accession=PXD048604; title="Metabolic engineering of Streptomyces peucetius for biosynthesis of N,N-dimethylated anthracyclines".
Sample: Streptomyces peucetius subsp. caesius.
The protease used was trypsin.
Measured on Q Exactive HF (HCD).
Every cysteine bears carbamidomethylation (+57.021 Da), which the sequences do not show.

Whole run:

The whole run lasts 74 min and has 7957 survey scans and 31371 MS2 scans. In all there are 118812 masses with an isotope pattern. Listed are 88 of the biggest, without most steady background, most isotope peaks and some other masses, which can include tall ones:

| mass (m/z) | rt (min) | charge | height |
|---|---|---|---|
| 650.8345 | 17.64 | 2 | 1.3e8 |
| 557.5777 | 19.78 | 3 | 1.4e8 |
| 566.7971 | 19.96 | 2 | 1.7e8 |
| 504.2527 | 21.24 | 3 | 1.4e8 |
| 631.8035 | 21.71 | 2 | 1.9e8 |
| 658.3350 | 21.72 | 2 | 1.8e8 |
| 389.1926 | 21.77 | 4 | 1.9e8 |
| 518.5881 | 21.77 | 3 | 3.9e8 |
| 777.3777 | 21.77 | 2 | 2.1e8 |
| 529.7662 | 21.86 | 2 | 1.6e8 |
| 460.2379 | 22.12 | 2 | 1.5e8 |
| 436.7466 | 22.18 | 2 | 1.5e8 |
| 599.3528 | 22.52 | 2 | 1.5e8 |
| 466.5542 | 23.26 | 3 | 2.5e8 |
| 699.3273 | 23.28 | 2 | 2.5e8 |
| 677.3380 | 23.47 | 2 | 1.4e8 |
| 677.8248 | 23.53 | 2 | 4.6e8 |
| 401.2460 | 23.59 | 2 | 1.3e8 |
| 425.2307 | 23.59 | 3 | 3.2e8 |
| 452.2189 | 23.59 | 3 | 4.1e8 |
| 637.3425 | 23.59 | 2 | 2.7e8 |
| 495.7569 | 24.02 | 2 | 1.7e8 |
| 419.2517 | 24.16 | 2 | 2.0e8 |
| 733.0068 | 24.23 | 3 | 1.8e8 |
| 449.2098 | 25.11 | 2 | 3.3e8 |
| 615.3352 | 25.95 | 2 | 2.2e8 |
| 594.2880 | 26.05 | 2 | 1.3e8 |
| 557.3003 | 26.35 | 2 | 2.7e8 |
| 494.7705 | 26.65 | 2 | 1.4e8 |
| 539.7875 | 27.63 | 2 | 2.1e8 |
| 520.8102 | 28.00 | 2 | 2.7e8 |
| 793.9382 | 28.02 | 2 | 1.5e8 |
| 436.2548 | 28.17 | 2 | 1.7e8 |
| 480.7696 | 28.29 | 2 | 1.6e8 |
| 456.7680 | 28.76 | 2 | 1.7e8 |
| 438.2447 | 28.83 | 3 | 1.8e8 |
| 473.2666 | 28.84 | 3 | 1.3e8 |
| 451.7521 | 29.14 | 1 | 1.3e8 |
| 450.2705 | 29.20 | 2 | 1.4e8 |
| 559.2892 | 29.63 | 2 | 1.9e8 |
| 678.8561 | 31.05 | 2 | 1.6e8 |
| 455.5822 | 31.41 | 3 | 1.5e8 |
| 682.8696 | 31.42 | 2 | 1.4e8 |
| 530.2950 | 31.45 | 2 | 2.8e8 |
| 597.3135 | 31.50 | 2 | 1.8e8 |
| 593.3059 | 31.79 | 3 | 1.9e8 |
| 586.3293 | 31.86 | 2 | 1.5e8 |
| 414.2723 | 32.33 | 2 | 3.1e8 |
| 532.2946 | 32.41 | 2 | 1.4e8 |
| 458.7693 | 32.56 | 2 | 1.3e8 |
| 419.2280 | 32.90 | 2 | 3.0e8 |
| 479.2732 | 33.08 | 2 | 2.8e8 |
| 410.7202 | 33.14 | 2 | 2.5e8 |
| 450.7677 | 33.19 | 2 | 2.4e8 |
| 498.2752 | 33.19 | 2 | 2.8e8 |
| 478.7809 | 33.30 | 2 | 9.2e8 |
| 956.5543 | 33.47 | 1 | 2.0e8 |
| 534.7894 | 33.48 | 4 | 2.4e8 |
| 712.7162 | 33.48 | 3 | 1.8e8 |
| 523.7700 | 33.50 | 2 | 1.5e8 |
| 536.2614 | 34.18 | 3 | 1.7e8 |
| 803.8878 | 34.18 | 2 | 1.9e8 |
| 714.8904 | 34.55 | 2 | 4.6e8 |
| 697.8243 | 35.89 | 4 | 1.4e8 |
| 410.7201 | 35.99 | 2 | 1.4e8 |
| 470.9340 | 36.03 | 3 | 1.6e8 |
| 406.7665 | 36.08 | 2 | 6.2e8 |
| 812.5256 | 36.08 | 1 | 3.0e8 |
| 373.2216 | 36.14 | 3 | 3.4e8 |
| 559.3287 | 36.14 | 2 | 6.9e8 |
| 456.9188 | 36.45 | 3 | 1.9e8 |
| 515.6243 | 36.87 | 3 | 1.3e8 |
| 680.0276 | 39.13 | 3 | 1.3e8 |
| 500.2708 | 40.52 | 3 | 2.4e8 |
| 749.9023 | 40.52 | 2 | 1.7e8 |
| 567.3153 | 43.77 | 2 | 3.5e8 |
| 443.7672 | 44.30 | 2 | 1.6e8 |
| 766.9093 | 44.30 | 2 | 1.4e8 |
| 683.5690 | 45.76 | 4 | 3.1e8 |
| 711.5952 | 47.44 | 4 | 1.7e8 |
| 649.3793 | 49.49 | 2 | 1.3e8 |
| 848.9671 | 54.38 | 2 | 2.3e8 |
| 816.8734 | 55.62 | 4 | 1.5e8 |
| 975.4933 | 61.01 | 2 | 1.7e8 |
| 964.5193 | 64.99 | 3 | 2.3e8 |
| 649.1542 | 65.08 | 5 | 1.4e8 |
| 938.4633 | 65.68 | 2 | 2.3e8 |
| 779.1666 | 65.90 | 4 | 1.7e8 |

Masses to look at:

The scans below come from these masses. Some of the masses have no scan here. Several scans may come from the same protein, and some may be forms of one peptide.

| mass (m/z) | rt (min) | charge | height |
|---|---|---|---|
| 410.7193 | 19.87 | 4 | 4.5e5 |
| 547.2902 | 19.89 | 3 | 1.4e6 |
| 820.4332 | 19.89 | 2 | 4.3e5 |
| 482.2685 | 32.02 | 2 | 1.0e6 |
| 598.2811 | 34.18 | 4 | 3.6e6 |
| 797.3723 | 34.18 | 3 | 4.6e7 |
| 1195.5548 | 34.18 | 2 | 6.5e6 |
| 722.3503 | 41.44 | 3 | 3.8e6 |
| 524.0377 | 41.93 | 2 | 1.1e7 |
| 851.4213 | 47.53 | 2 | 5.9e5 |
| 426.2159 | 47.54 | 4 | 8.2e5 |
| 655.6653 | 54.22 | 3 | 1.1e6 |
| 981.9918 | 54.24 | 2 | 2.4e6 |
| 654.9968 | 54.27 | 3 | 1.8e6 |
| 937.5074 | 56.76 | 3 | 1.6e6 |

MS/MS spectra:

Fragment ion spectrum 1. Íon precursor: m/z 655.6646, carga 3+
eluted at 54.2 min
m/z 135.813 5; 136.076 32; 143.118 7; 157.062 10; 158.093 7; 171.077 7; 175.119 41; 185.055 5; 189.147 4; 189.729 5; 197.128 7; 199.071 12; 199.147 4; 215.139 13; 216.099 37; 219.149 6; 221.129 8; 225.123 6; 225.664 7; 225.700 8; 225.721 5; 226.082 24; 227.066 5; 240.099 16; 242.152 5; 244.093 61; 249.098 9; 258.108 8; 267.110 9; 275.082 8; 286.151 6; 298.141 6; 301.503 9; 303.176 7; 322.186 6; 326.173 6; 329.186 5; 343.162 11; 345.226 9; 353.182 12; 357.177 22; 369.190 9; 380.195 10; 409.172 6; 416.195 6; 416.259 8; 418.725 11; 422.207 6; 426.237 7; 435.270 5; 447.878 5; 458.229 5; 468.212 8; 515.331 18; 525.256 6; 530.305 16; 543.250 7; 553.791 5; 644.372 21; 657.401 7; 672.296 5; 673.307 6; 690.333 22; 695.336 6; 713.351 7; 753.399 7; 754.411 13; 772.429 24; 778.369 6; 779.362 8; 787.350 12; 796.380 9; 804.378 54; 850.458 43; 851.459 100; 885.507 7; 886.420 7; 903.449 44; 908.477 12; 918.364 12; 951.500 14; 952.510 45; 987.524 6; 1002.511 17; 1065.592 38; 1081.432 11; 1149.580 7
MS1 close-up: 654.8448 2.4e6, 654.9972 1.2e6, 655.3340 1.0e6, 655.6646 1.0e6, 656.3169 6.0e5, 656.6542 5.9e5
Interpretation: EQLDNLTFVVNCNLQR at M+2 [0.99]
Fragment assignments:
y1 +R 175.119
y2 +Q 303.176
y3 +L 416.259
y4 +N 530.305
y5 +C 690.333
y6 +N 804.378
y7 +V 903.449
y8 +V 1002.511
y9 +F 1149.580
b2 +EQ 258.108
b6 713.351
y1-NH3 158.093
y2-NH3 286.151
y5-NH3 673.307
y6-NH3 787.350
y7-NH3 886.420
b2-H2O 240.099
b3-H2O 353.182
b4-H2O 468.212
b6-H2O 695.336
b7-H2O 796.380
int LDN 343.162
int QLD 357.177

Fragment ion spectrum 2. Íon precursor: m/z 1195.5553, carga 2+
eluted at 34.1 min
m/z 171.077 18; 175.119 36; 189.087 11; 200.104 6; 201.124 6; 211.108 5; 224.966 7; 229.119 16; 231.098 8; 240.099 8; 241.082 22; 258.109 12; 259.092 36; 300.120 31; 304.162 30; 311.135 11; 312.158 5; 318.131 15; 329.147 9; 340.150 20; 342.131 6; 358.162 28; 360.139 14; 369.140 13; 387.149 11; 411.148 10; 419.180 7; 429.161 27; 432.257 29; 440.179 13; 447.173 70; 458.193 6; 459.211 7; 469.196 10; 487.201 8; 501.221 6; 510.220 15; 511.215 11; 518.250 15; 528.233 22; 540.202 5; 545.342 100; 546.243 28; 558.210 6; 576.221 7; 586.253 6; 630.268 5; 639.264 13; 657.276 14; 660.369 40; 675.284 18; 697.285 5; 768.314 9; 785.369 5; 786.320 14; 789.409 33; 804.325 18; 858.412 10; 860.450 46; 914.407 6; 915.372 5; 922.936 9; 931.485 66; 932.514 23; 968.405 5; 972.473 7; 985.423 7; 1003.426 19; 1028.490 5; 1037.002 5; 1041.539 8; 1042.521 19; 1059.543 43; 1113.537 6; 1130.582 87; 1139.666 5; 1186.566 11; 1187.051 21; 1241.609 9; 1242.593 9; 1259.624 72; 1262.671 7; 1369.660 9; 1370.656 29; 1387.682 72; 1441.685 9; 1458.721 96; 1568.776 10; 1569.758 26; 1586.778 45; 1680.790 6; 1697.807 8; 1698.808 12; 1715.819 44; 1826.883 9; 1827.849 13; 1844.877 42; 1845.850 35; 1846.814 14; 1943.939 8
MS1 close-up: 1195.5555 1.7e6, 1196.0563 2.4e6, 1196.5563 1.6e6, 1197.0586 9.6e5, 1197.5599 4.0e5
Interpretation: STEEVEEQAQEAQAAEDLKER [0.99]
Fragment assignments:
y1 +R 175.119
y2 +E 304.162
y3 +K 432.257
y4 +L 545.342
y5 +D 660.369
y6 +E 789.409
y7 +A 860.450
y8 +A 931.485
y9 +Q 1059.543
y10 +A 1130.582
y11 +E 1259.624
y12 +Q 1387.682
y13 +A 1458.721
y14 +Q 1586.778
y15 +E 1715.819
y15^2+ 858.412
y16 +E 1844.877
y16^2+ 922.936
y17 +V 1943.939
y17^2+ 972.473
b2 +ST 189.087
b3 +E 318.131
b4 +E 447.173
b5 +V 546.243
b6 +E 675.284
b7 +E 804.325
b9 +QA 1003.426
y9-H2O 1041.539
y9-NH3 1042.521
y11-H2O 1241.609
y11-NH3 1242.593
y12-NH3 1370.656
y13-NH3 1441.685
y14-H2O 1568.776
y14-NH3 1569.758
y15-H2O 1697.807
y15-NH3 1698.808
y16-NH3 1827.849
b2-H2O 171.077
b3-H2O 300.120
b4-H2O 429.161
b5-H2O 528.233
b6-H2O 657.276
b7-H2O 786.320
a4 419.180
a5 518.250
int QA 200.104
int EV-CO 201.124
int EV-H2O 211.108
int EV 229.119
int TE 231.098
int EQ-H2O 240.099
int EE-H2O 241.082
int EQ 258.109
int EE 259.092
int EQA-H2O 311.135
int EQA 329.147
int EEV-H2O 340.150
int TEE-H2O 342.131
int EEV 358.162
int TEE 360.139
int EEQ-H2O 369.140
int EEQ 387.149
int TEEV 459.211
int EEVE 487.201

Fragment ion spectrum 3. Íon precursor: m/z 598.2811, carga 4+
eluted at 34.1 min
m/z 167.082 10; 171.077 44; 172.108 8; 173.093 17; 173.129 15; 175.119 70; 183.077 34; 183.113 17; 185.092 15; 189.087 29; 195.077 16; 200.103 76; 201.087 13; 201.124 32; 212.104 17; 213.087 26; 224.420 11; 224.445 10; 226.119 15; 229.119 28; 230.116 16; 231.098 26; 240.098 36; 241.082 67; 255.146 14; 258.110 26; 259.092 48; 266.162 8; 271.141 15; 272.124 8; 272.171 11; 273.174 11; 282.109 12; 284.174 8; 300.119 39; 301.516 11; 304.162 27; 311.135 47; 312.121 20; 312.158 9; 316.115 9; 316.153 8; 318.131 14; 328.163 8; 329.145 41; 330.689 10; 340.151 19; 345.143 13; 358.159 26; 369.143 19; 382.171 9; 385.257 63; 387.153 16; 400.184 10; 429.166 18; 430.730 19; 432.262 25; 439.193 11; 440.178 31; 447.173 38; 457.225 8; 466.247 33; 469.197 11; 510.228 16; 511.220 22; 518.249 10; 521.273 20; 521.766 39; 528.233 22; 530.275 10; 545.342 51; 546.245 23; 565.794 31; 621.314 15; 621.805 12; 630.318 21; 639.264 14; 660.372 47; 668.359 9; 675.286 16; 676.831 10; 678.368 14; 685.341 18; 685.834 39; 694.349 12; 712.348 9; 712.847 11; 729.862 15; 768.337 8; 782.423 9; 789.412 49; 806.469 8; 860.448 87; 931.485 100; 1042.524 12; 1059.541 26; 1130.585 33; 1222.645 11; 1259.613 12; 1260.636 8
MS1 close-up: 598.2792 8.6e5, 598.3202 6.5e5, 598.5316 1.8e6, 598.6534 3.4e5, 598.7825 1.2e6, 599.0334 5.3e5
Same neutral mass as scan 2, at another charge and at about the same time. Recurring here: that scan's y4, y5, y6, y7, y8, y9, y10 and y11.
Interpretation: STEEVEEQAQEAQAAEDLKER [0.99]
Fragment assignments:
y1 +R 175.119
y2 +E 304.162
y3 +K 432.262
y4 +L 545.342
y4^2+ 273.174
y5 +D 660.372
y5^2+ 330.689
y6 +E 789.412
y7 +A 860.448
y7^2+ 430.730
y8 +A 931.485
y8^2+ 466.247
y9 +Q 1059.541
y9^2+ 530.275
y10 +A 1130.585
y10^2+ 565.794
y11 +E 1259.613
y11^2+ 630.318
y12^2+ +Q 694.349
y13^2+ +A 729.862
b2 +ST 189.087
b3 +E 318.131
b4 +E 447.173
b5 +V 546.245
b6 +E 675.286
y9-NH3 1042.524
y9-H2O^2+ 521.273
y9-NH3^2+ 521.766
y11-H2O^2+ 621.314
y11-NH3^2+ 621.805
y12-H2O^2+ 685.341
y12-NH3^2+ 685.834
b2-H2O 171.077
b3-H2O 300.119
b4-H2O 429.166
b5-H2O 528.233
a5 518.249
int QA-CO 172.108
int EA-CO 173.093
int EA-H2O 183.077
int QA 200.103
int EA 201.087
int EV-CO 201.124
int TE-H2O 213.087
int EV 229.119
int EQ-CO 230.116
int TE 231.098
int EQ-H2O 240.098
int EE-H2O 241.082
int EQ 258.110
int EE 259.092
int AQA 271.141
int AAE 272.124
int EQA-H2O 311.135
int AED 316.115
int QAQ 328.163
int EQA 329.145
int EEV-H2O 340.151
int EEV 358.159
int EEQ-H2O 369.143
int EEQ 387.153
int AQEA 400.184

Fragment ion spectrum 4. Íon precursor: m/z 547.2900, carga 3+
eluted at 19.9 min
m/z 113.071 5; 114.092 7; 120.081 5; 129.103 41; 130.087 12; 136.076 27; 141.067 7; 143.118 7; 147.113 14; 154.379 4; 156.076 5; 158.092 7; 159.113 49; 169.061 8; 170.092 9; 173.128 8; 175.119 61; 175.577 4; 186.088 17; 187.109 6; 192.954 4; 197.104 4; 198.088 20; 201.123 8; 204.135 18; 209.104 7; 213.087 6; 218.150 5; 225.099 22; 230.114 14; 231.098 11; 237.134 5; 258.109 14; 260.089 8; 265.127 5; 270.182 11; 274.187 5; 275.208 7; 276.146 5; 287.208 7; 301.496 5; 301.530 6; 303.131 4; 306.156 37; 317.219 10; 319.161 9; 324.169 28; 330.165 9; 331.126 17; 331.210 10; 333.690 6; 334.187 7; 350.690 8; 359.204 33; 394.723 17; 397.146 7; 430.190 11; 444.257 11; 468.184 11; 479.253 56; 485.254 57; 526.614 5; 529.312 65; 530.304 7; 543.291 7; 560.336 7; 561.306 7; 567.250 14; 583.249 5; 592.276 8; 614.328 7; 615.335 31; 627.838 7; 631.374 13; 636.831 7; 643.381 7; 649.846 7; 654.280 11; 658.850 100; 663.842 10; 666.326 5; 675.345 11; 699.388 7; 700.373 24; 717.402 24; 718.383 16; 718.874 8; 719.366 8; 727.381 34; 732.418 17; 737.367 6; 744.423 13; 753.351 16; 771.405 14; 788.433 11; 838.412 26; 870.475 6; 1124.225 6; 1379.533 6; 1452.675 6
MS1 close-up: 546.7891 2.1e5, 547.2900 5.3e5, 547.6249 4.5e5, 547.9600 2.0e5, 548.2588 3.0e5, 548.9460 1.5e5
Interpretation: SVHSGDAVVAPSTTRR [0.99]
From: Response regulator transcription factor (OGH68_20505, A0ABY6ICB2)
Fragment assignments:
y1 +R 175.119
y6 717.402
y6^2+ 359.204
y7 +A 788.433
y7^2+ 394.723
y8^2+ +V 444.257
y10^2+ +AV 529.312
y12^2+ +GD 615.335
y13^2+ +S 658.850
y14^2+ +H 727.381
y14^3+ 485.254
b2 +SV 187.109
b3 +H 324.169
b6 +SGD 583.249
b7 +A 654.280
b8 +V 753.351
y1-NH3 158.092
y6-H2O 699.388
y6-NH3 700.373
y6-NH3^2+ 350.690
y8-NH3 870.475
y13-H2O^2+ 649.846
b3-H2O 306.156
a2 159.113
int HS-CO 197.104
int HS 225.099
int VH 237.134
int SGD 260.089
int AVV 270.182
int SGDA 331.126
int HSGD 397.146
int PSTTR 543.291

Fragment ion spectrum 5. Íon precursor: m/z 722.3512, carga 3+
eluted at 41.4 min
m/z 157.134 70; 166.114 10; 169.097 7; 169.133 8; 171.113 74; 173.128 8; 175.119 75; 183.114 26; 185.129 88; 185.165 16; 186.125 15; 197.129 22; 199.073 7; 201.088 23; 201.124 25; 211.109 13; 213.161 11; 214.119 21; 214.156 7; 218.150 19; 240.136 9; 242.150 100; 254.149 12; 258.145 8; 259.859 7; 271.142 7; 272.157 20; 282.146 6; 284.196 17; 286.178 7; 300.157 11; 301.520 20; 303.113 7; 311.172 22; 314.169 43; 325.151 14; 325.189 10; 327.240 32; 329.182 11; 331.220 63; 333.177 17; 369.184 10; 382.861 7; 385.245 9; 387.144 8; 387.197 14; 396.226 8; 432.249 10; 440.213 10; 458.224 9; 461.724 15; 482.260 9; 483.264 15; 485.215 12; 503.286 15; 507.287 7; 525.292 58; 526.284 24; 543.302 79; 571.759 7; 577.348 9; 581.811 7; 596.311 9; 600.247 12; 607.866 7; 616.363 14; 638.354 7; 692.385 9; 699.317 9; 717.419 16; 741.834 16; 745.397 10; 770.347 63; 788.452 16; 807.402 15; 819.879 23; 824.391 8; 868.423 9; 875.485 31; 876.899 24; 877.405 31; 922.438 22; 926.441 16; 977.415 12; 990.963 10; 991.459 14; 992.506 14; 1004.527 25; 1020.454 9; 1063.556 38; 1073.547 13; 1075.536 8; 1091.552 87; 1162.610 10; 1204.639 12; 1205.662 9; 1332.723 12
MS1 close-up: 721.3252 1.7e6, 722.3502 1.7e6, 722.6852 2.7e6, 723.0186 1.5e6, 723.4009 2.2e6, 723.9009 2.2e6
Interpretation: unidentified

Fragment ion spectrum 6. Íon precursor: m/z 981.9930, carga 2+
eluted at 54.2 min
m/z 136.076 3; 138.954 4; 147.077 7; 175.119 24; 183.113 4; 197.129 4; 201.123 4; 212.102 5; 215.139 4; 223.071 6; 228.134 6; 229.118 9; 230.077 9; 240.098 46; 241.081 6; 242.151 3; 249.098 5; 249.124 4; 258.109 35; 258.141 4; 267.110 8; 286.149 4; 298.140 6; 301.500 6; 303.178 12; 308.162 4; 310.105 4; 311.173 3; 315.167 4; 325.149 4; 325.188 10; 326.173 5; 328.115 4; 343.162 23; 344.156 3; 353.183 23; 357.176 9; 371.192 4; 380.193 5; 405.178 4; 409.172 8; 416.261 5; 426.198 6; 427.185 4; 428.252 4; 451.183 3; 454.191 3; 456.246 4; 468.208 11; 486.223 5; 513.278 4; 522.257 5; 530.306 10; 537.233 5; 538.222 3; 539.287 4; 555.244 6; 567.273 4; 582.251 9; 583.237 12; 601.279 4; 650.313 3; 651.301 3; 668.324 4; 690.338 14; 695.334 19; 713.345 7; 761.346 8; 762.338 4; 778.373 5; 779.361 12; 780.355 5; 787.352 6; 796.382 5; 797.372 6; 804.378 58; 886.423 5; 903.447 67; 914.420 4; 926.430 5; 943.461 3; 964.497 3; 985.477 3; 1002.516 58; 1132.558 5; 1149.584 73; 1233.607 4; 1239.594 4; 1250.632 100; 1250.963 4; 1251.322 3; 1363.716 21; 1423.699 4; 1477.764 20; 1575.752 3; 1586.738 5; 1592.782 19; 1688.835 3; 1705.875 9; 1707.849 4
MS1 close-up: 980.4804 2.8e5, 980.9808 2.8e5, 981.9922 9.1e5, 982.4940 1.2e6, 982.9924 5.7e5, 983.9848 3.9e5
Interpretation: EQLDNLTFVVNCNLQR [0.99]
Fragment assignments:
y1 +R 175.119
y2 +Q 303.178
y3 +L 416.261
y4 +N 530.306
y5 +C 690.338
y6 +N 804.378
y7 +V 903.447
y8 +V 1002.516
y9 +F 1149.584
y10 +T 1250.632
y11 +L 1363.716
y12 +N 1477.764
y13 +D 1592.782
y14 +L 1705.875
b2 +EQ 258.109
b3 +L 371.192
b4 +D 486.223
b6 +NL 713.345
y2-NH3 286.149
y4-NH3 513.278
y6-NH3 787.352
y7-NH3 886.423
y9-NH3 1132.558
y10-NH3 1233.607
y13-NH3 1575.752
y14-NH3 1688.835
b2-H2O 240.098
b2-NH3 241.081
b3-H2O 353.183
b4-H2O 468.208
b5-H2O 582.251
b5-NH3 583.237
b6-H2O 695.334
b7-H2O 796.382
b7-NH3 797.372
b8-H2O 943.461
int LT-H2O 197.129
int LD-CO 201.123
int LT 215.139
int NL 228.134
int LD 229.118
int DN 230.077
int QL 242.151
int TF 249.124
int LDN 343.162
int QLD 357.176
int LDNL 456.246

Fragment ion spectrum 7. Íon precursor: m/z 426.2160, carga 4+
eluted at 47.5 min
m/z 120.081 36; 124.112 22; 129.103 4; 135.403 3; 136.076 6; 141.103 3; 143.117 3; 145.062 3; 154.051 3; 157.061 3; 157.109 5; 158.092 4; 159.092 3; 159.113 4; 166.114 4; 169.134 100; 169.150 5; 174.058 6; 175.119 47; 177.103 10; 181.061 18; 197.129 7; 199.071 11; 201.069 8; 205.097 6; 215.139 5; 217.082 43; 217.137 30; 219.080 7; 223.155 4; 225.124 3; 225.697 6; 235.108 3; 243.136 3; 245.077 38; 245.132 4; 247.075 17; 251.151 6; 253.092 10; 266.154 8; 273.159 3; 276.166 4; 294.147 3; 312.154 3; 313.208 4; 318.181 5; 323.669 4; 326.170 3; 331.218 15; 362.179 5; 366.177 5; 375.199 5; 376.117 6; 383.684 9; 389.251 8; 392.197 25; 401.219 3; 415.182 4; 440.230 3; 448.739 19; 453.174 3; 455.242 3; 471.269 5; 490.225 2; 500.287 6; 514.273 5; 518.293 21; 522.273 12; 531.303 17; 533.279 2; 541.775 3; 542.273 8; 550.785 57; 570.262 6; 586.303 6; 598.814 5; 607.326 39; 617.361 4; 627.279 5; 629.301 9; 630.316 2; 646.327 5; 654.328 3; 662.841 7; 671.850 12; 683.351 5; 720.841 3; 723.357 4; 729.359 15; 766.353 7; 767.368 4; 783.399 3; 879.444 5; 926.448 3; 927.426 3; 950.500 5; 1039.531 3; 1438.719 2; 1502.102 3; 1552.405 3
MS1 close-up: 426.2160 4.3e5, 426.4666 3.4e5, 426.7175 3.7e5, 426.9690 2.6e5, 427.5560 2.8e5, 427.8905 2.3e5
Interpretation: LMDELGFLHDAERR [0.99]
Fragment assignments:
y1 +R 175.119
y2 +R 331.218
y2^2+ 166.114
y4 +AE 531.303
y4^2+ 266.154
y5 +D 646.327
y5^2+ 323.669
y6^2+ +H 392.197
y7^2+ +L 448.739
y8^2+ +F 522.273
y9^2+ +G 550.785
y10^2+ +L 607.326
y11^2+ +E 671.850
y12^2+ +D 729.359
b2 +LM 245.132
y1-H2O 157.109
y1-NH3 158.092
y2-H2O 313.208
y4-NH3 514.273
y5-NH3 629.301
y6-NH3 766.353
y6-NH3^2+ 383.684
y7-NH3 879.444
y7-NH3^2+ 440.230
y9-H2O^2+ 541.775
y9-NH3^2+ 542.273
y10-NH3^2+ 598.814
y11-H2O^2+ 662.841
y12-NH3^2+ 720.841
a2 217.137
int GF-CO 177.103
int GF 205.097
int EL-CO 215.139
int DE-CO 217.082
int MD-CO 219.080
int LH-CO 223.155
int EL-H2O 225.124
int EL 243.136
int DE 245.077
int MD 247.075
int LH 251.151
int HD 253.092
int LGF 318.181
int LHD 366.177
int MDE 376.117
int DELG 415.182
int HDAE 453.174
int GFLH 455.242
immonium F 120.081

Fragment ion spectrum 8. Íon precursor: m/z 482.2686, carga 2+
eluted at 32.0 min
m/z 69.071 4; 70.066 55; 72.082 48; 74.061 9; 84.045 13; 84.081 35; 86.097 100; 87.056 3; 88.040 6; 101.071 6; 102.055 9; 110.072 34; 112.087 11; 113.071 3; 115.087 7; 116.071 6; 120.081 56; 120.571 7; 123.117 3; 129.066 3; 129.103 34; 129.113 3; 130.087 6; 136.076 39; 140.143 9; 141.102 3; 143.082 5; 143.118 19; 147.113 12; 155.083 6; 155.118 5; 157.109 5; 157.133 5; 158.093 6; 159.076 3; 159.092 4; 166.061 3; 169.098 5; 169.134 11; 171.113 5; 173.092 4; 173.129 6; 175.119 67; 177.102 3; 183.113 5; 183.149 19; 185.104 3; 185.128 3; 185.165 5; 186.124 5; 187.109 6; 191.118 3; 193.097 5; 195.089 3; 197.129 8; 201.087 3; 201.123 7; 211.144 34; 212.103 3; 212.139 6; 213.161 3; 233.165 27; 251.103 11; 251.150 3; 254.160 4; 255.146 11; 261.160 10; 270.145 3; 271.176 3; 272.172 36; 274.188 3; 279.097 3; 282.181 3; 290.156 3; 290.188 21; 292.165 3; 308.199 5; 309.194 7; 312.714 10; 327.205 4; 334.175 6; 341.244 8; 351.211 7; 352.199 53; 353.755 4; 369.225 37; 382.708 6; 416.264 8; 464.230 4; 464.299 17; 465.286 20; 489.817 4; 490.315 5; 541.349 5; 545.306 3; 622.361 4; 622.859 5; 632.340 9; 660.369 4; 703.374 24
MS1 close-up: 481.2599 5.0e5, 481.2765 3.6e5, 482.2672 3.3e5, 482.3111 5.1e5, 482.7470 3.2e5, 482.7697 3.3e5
Interpretation: LFASEAAVR [0.99]
From: Acyl-CoA dehydrogenase family protein (OGH68_07215, A0ABY6I2T1)
Fragment assignments:
y1 +R 175.119
y2 +V 274.188
y4 +AA 416.264
y5 +E 545.306
y6 +S 632.340
y7 +A 703.374
b2 +LF 261.160
y1-H2O 157.109
y1-NH3 158.093
a2 233.165
immonium V 72.082
immonium E-H2O 84.045
immonium L/I 86.097
immonium E 102.055
immonium R-NH3 112.087
immonium F 120.081
immonium R 129.113

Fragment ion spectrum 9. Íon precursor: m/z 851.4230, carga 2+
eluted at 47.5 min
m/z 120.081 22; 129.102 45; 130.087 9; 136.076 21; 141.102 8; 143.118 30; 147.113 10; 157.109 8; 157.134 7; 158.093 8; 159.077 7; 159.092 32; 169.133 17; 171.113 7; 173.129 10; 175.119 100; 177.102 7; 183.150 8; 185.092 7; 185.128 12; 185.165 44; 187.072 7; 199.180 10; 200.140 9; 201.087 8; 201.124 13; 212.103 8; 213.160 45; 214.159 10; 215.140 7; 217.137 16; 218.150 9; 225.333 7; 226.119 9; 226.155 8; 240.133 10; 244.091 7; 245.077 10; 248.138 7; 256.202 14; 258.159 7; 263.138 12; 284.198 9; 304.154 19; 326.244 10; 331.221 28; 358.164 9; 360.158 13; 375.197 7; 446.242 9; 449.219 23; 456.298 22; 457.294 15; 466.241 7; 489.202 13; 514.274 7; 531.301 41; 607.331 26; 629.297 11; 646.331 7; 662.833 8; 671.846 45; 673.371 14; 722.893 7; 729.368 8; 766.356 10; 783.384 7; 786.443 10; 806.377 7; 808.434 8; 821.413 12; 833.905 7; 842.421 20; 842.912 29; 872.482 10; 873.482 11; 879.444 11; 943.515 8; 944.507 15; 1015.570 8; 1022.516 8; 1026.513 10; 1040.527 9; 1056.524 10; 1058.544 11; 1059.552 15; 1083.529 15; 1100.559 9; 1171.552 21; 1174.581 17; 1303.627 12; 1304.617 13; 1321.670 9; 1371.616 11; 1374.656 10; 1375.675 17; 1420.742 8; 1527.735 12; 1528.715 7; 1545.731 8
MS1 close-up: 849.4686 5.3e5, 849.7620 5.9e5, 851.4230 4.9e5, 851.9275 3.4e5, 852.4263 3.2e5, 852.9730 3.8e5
The same neutral mass as scan 7, at another charge and at about the same time. The peaks in common include that scan's y1, y2, y4, y5, y10^2+, y11^2+ and y12^2+.
Interpretation: LMDELGFLHDAERR [0.99]
Fragment assignments:
y1 +R 175.119
y2 +R 331.221
y4 +AE 531.301
y5 +D 646.331
y6 +H 783.384
y9 +GFL 1100.559
y10^2+ +L 607.331
y11^2+ +E 671.846
y12^2+ +D 729.368
b3 +LMD 360.158
b4 +E 489.202
b7 +LGF 806.377
b9 +LH 1056.524
b10 +D 1171.552
b12 +AE 1371.616
b13 +R 1527.735
y1-H2O 157.109
y1-NH3 158.093
y4-NH3 514.274
y5-NH3 629.297
y6-NH3 766.356
y7-NH3 879.444
y8-NH3 1026.513
y9-NH3 1083.529
y11-H2O^2+ 662.833
a2 217.137
prec-H2O^2+ 842.421
prec-NH3^2+ 842.912
int DEL 358.164
immonium F 120.081

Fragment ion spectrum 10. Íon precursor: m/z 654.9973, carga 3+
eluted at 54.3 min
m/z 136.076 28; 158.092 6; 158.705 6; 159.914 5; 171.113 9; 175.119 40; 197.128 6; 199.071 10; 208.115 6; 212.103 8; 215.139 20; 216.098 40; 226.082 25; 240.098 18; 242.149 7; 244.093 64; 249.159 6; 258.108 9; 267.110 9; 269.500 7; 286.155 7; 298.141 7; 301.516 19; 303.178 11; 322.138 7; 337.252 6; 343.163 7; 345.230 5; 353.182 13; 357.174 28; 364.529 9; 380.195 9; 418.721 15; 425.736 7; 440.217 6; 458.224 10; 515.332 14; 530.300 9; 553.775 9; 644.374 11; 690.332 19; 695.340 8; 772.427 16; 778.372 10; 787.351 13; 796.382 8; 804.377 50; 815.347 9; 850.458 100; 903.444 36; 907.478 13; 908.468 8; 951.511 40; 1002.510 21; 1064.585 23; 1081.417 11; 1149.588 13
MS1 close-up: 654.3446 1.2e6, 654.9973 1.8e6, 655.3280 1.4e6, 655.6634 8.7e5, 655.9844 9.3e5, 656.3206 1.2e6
Same neutral mass as scan 6, at another charge and at about the same time. Shared peaks include scan 6's y1, y2, y4, y5, y6, y7, y8 and y9.
Interpretation: EQLDNLTFVVNCNLQR [0.99]
Fragment assignments:
y1 +R 175.119
y2 +Q 303.178
y4 +NL 530.300
y5 +C 690.332
y6 +N 804.377
y7 +V 903.444
y8 +V 1002.510
y9 +F 1149.588
b2 +EQ 258.108
y1-NH3 158.092
y2-NH3 286.155
y6-NH3 787.351
y15-H2O^2+ 908.468
b2-H2O 240.098
b3-H2O 353.182
b6-H2O 695.340
b7-H2O 796.382
int LDN 343.163
int QLD 357.174

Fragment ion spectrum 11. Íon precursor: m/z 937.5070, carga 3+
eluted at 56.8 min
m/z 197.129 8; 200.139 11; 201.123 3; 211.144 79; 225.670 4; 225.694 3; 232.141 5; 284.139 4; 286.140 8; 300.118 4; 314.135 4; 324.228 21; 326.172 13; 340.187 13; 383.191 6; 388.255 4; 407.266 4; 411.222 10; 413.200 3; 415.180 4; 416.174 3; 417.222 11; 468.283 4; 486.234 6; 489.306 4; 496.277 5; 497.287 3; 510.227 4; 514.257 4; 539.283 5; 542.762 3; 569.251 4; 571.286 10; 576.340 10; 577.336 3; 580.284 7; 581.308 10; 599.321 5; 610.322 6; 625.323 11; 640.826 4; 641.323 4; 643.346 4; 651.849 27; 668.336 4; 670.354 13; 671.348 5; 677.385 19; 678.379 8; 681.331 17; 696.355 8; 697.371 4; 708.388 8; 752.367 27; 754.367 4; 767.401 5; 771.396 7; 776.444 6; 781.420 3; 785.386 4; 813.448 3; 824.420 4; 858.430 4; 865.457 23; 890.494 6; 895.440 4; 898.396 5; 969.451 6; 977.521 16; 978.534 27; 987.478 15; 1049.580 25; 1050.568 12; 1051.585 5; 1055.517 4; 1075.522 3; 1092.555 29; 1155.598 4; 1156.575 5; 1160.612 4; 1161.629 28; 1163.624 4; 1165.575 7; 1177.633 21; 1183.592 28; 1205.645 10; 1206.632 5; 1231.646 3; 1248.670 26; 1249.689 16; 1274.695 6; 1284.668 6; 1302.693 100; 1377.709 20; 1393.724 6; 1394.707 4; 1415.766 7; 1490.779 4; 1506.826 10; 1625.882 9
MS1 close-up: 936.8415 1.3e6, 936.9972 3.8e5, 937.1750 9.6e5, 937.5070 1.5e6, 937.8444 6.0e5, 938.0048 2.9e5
Interpretation: DGKGNVVTSEPVPLLPIDSNVTSTGAIK at M+2 [0.99]
Fragment assignments:
y4 388.255
y5 +T 489.306
y6 +S 576.340
y7 +T 677.385
y8 +V 776.444
y9 +N 890.494
y10 +S 977.521
y11 +D 1092.555
y12 +I 1205.645
y13 +P 1302.693
y13^2+ 651.849
y14 +L 1415.766
y14^2+ 708.388
y16 +PL 1625.882
y16^2+ 813.448
b6 571.286
b6^2+ 286.140
b7 +V 670.354
b8 +T 771.396
b9 +S 858.430
b10 +E 987.478
b11^2+ +P 542.762
b12 +V 1183.592
b13^2+ +P 640.826
b14 +L 1393.724
b14^2+ 697.371
b15 +L 1506.826
b23^2+ 1160.612
y11-NH3 1075.522
y13-H2O 1284.668
y13-NH3^2+ 643.346
b8-NH3 754.367
b10-H2O 969.451
b12-H2O 1165.575
a12 1155.598
int SEP 314.135
int PLL 324.228
int EPV 326.172
int PVPL 407.266
int SEPV 413.200
int TSEP 415.180
b13^2+ 13C 641.323

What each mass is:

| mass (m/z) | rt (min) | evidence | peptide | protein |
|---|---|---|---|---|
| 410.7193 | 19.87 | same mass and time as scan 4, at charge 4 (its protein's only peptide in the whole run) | SVHSGDAVVAPSTTRR | Response regulator transcription factor (A0ABY6ICB2) (rests on one peptide) |
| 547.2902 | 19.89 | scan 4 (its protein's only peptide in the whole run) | SVHSGDAVVAPSTTRR | Response regulator transcription factor (A0ABY6ICB2) (rests on one peptide) |
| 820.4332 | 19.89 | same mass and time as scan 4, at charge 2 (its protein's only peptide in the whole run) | SVHSGDAVVAPSTTRR | Response regulator transcription factor (A0ABY6ICB2) (rests on one peptide) |
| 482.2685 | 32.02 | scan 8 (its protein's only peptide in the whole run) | LFASEAAVR | Acyl-CoA dehydrogenase family protein (A0ABY6I2T1) (rests on one peptide) |
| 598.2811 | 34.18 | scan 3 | STEEVEEQAQEAQAAEDLKER | - |
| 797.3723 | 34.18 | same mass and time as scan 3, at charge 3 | STEEVEEQAQEAQAAEDLKER | - |
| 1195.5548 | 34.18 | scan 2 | STEEVEEQAQEAQAAEDLKER | - |
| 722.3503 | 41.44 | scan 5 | unknown | - |
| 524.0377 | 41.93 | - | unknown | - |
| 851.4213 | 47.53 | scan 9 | LMDELGFLHDAERR | - |
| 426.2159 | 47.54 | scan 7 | LMDELGFLHDAERR | - |
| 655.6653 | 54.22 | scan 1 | EQLDNLTFVVNCNLQR at M+2 | - |
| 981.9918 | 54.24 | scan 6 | EQLDNLTFVVNCNLQR | - |
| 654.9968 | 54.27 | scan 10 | EQLDNLTFVVNCNLQR | - |
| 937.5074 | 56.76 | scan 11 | DGKGNVVTSEPVPLLPIDSNVTSTGAIK at M+2 | - |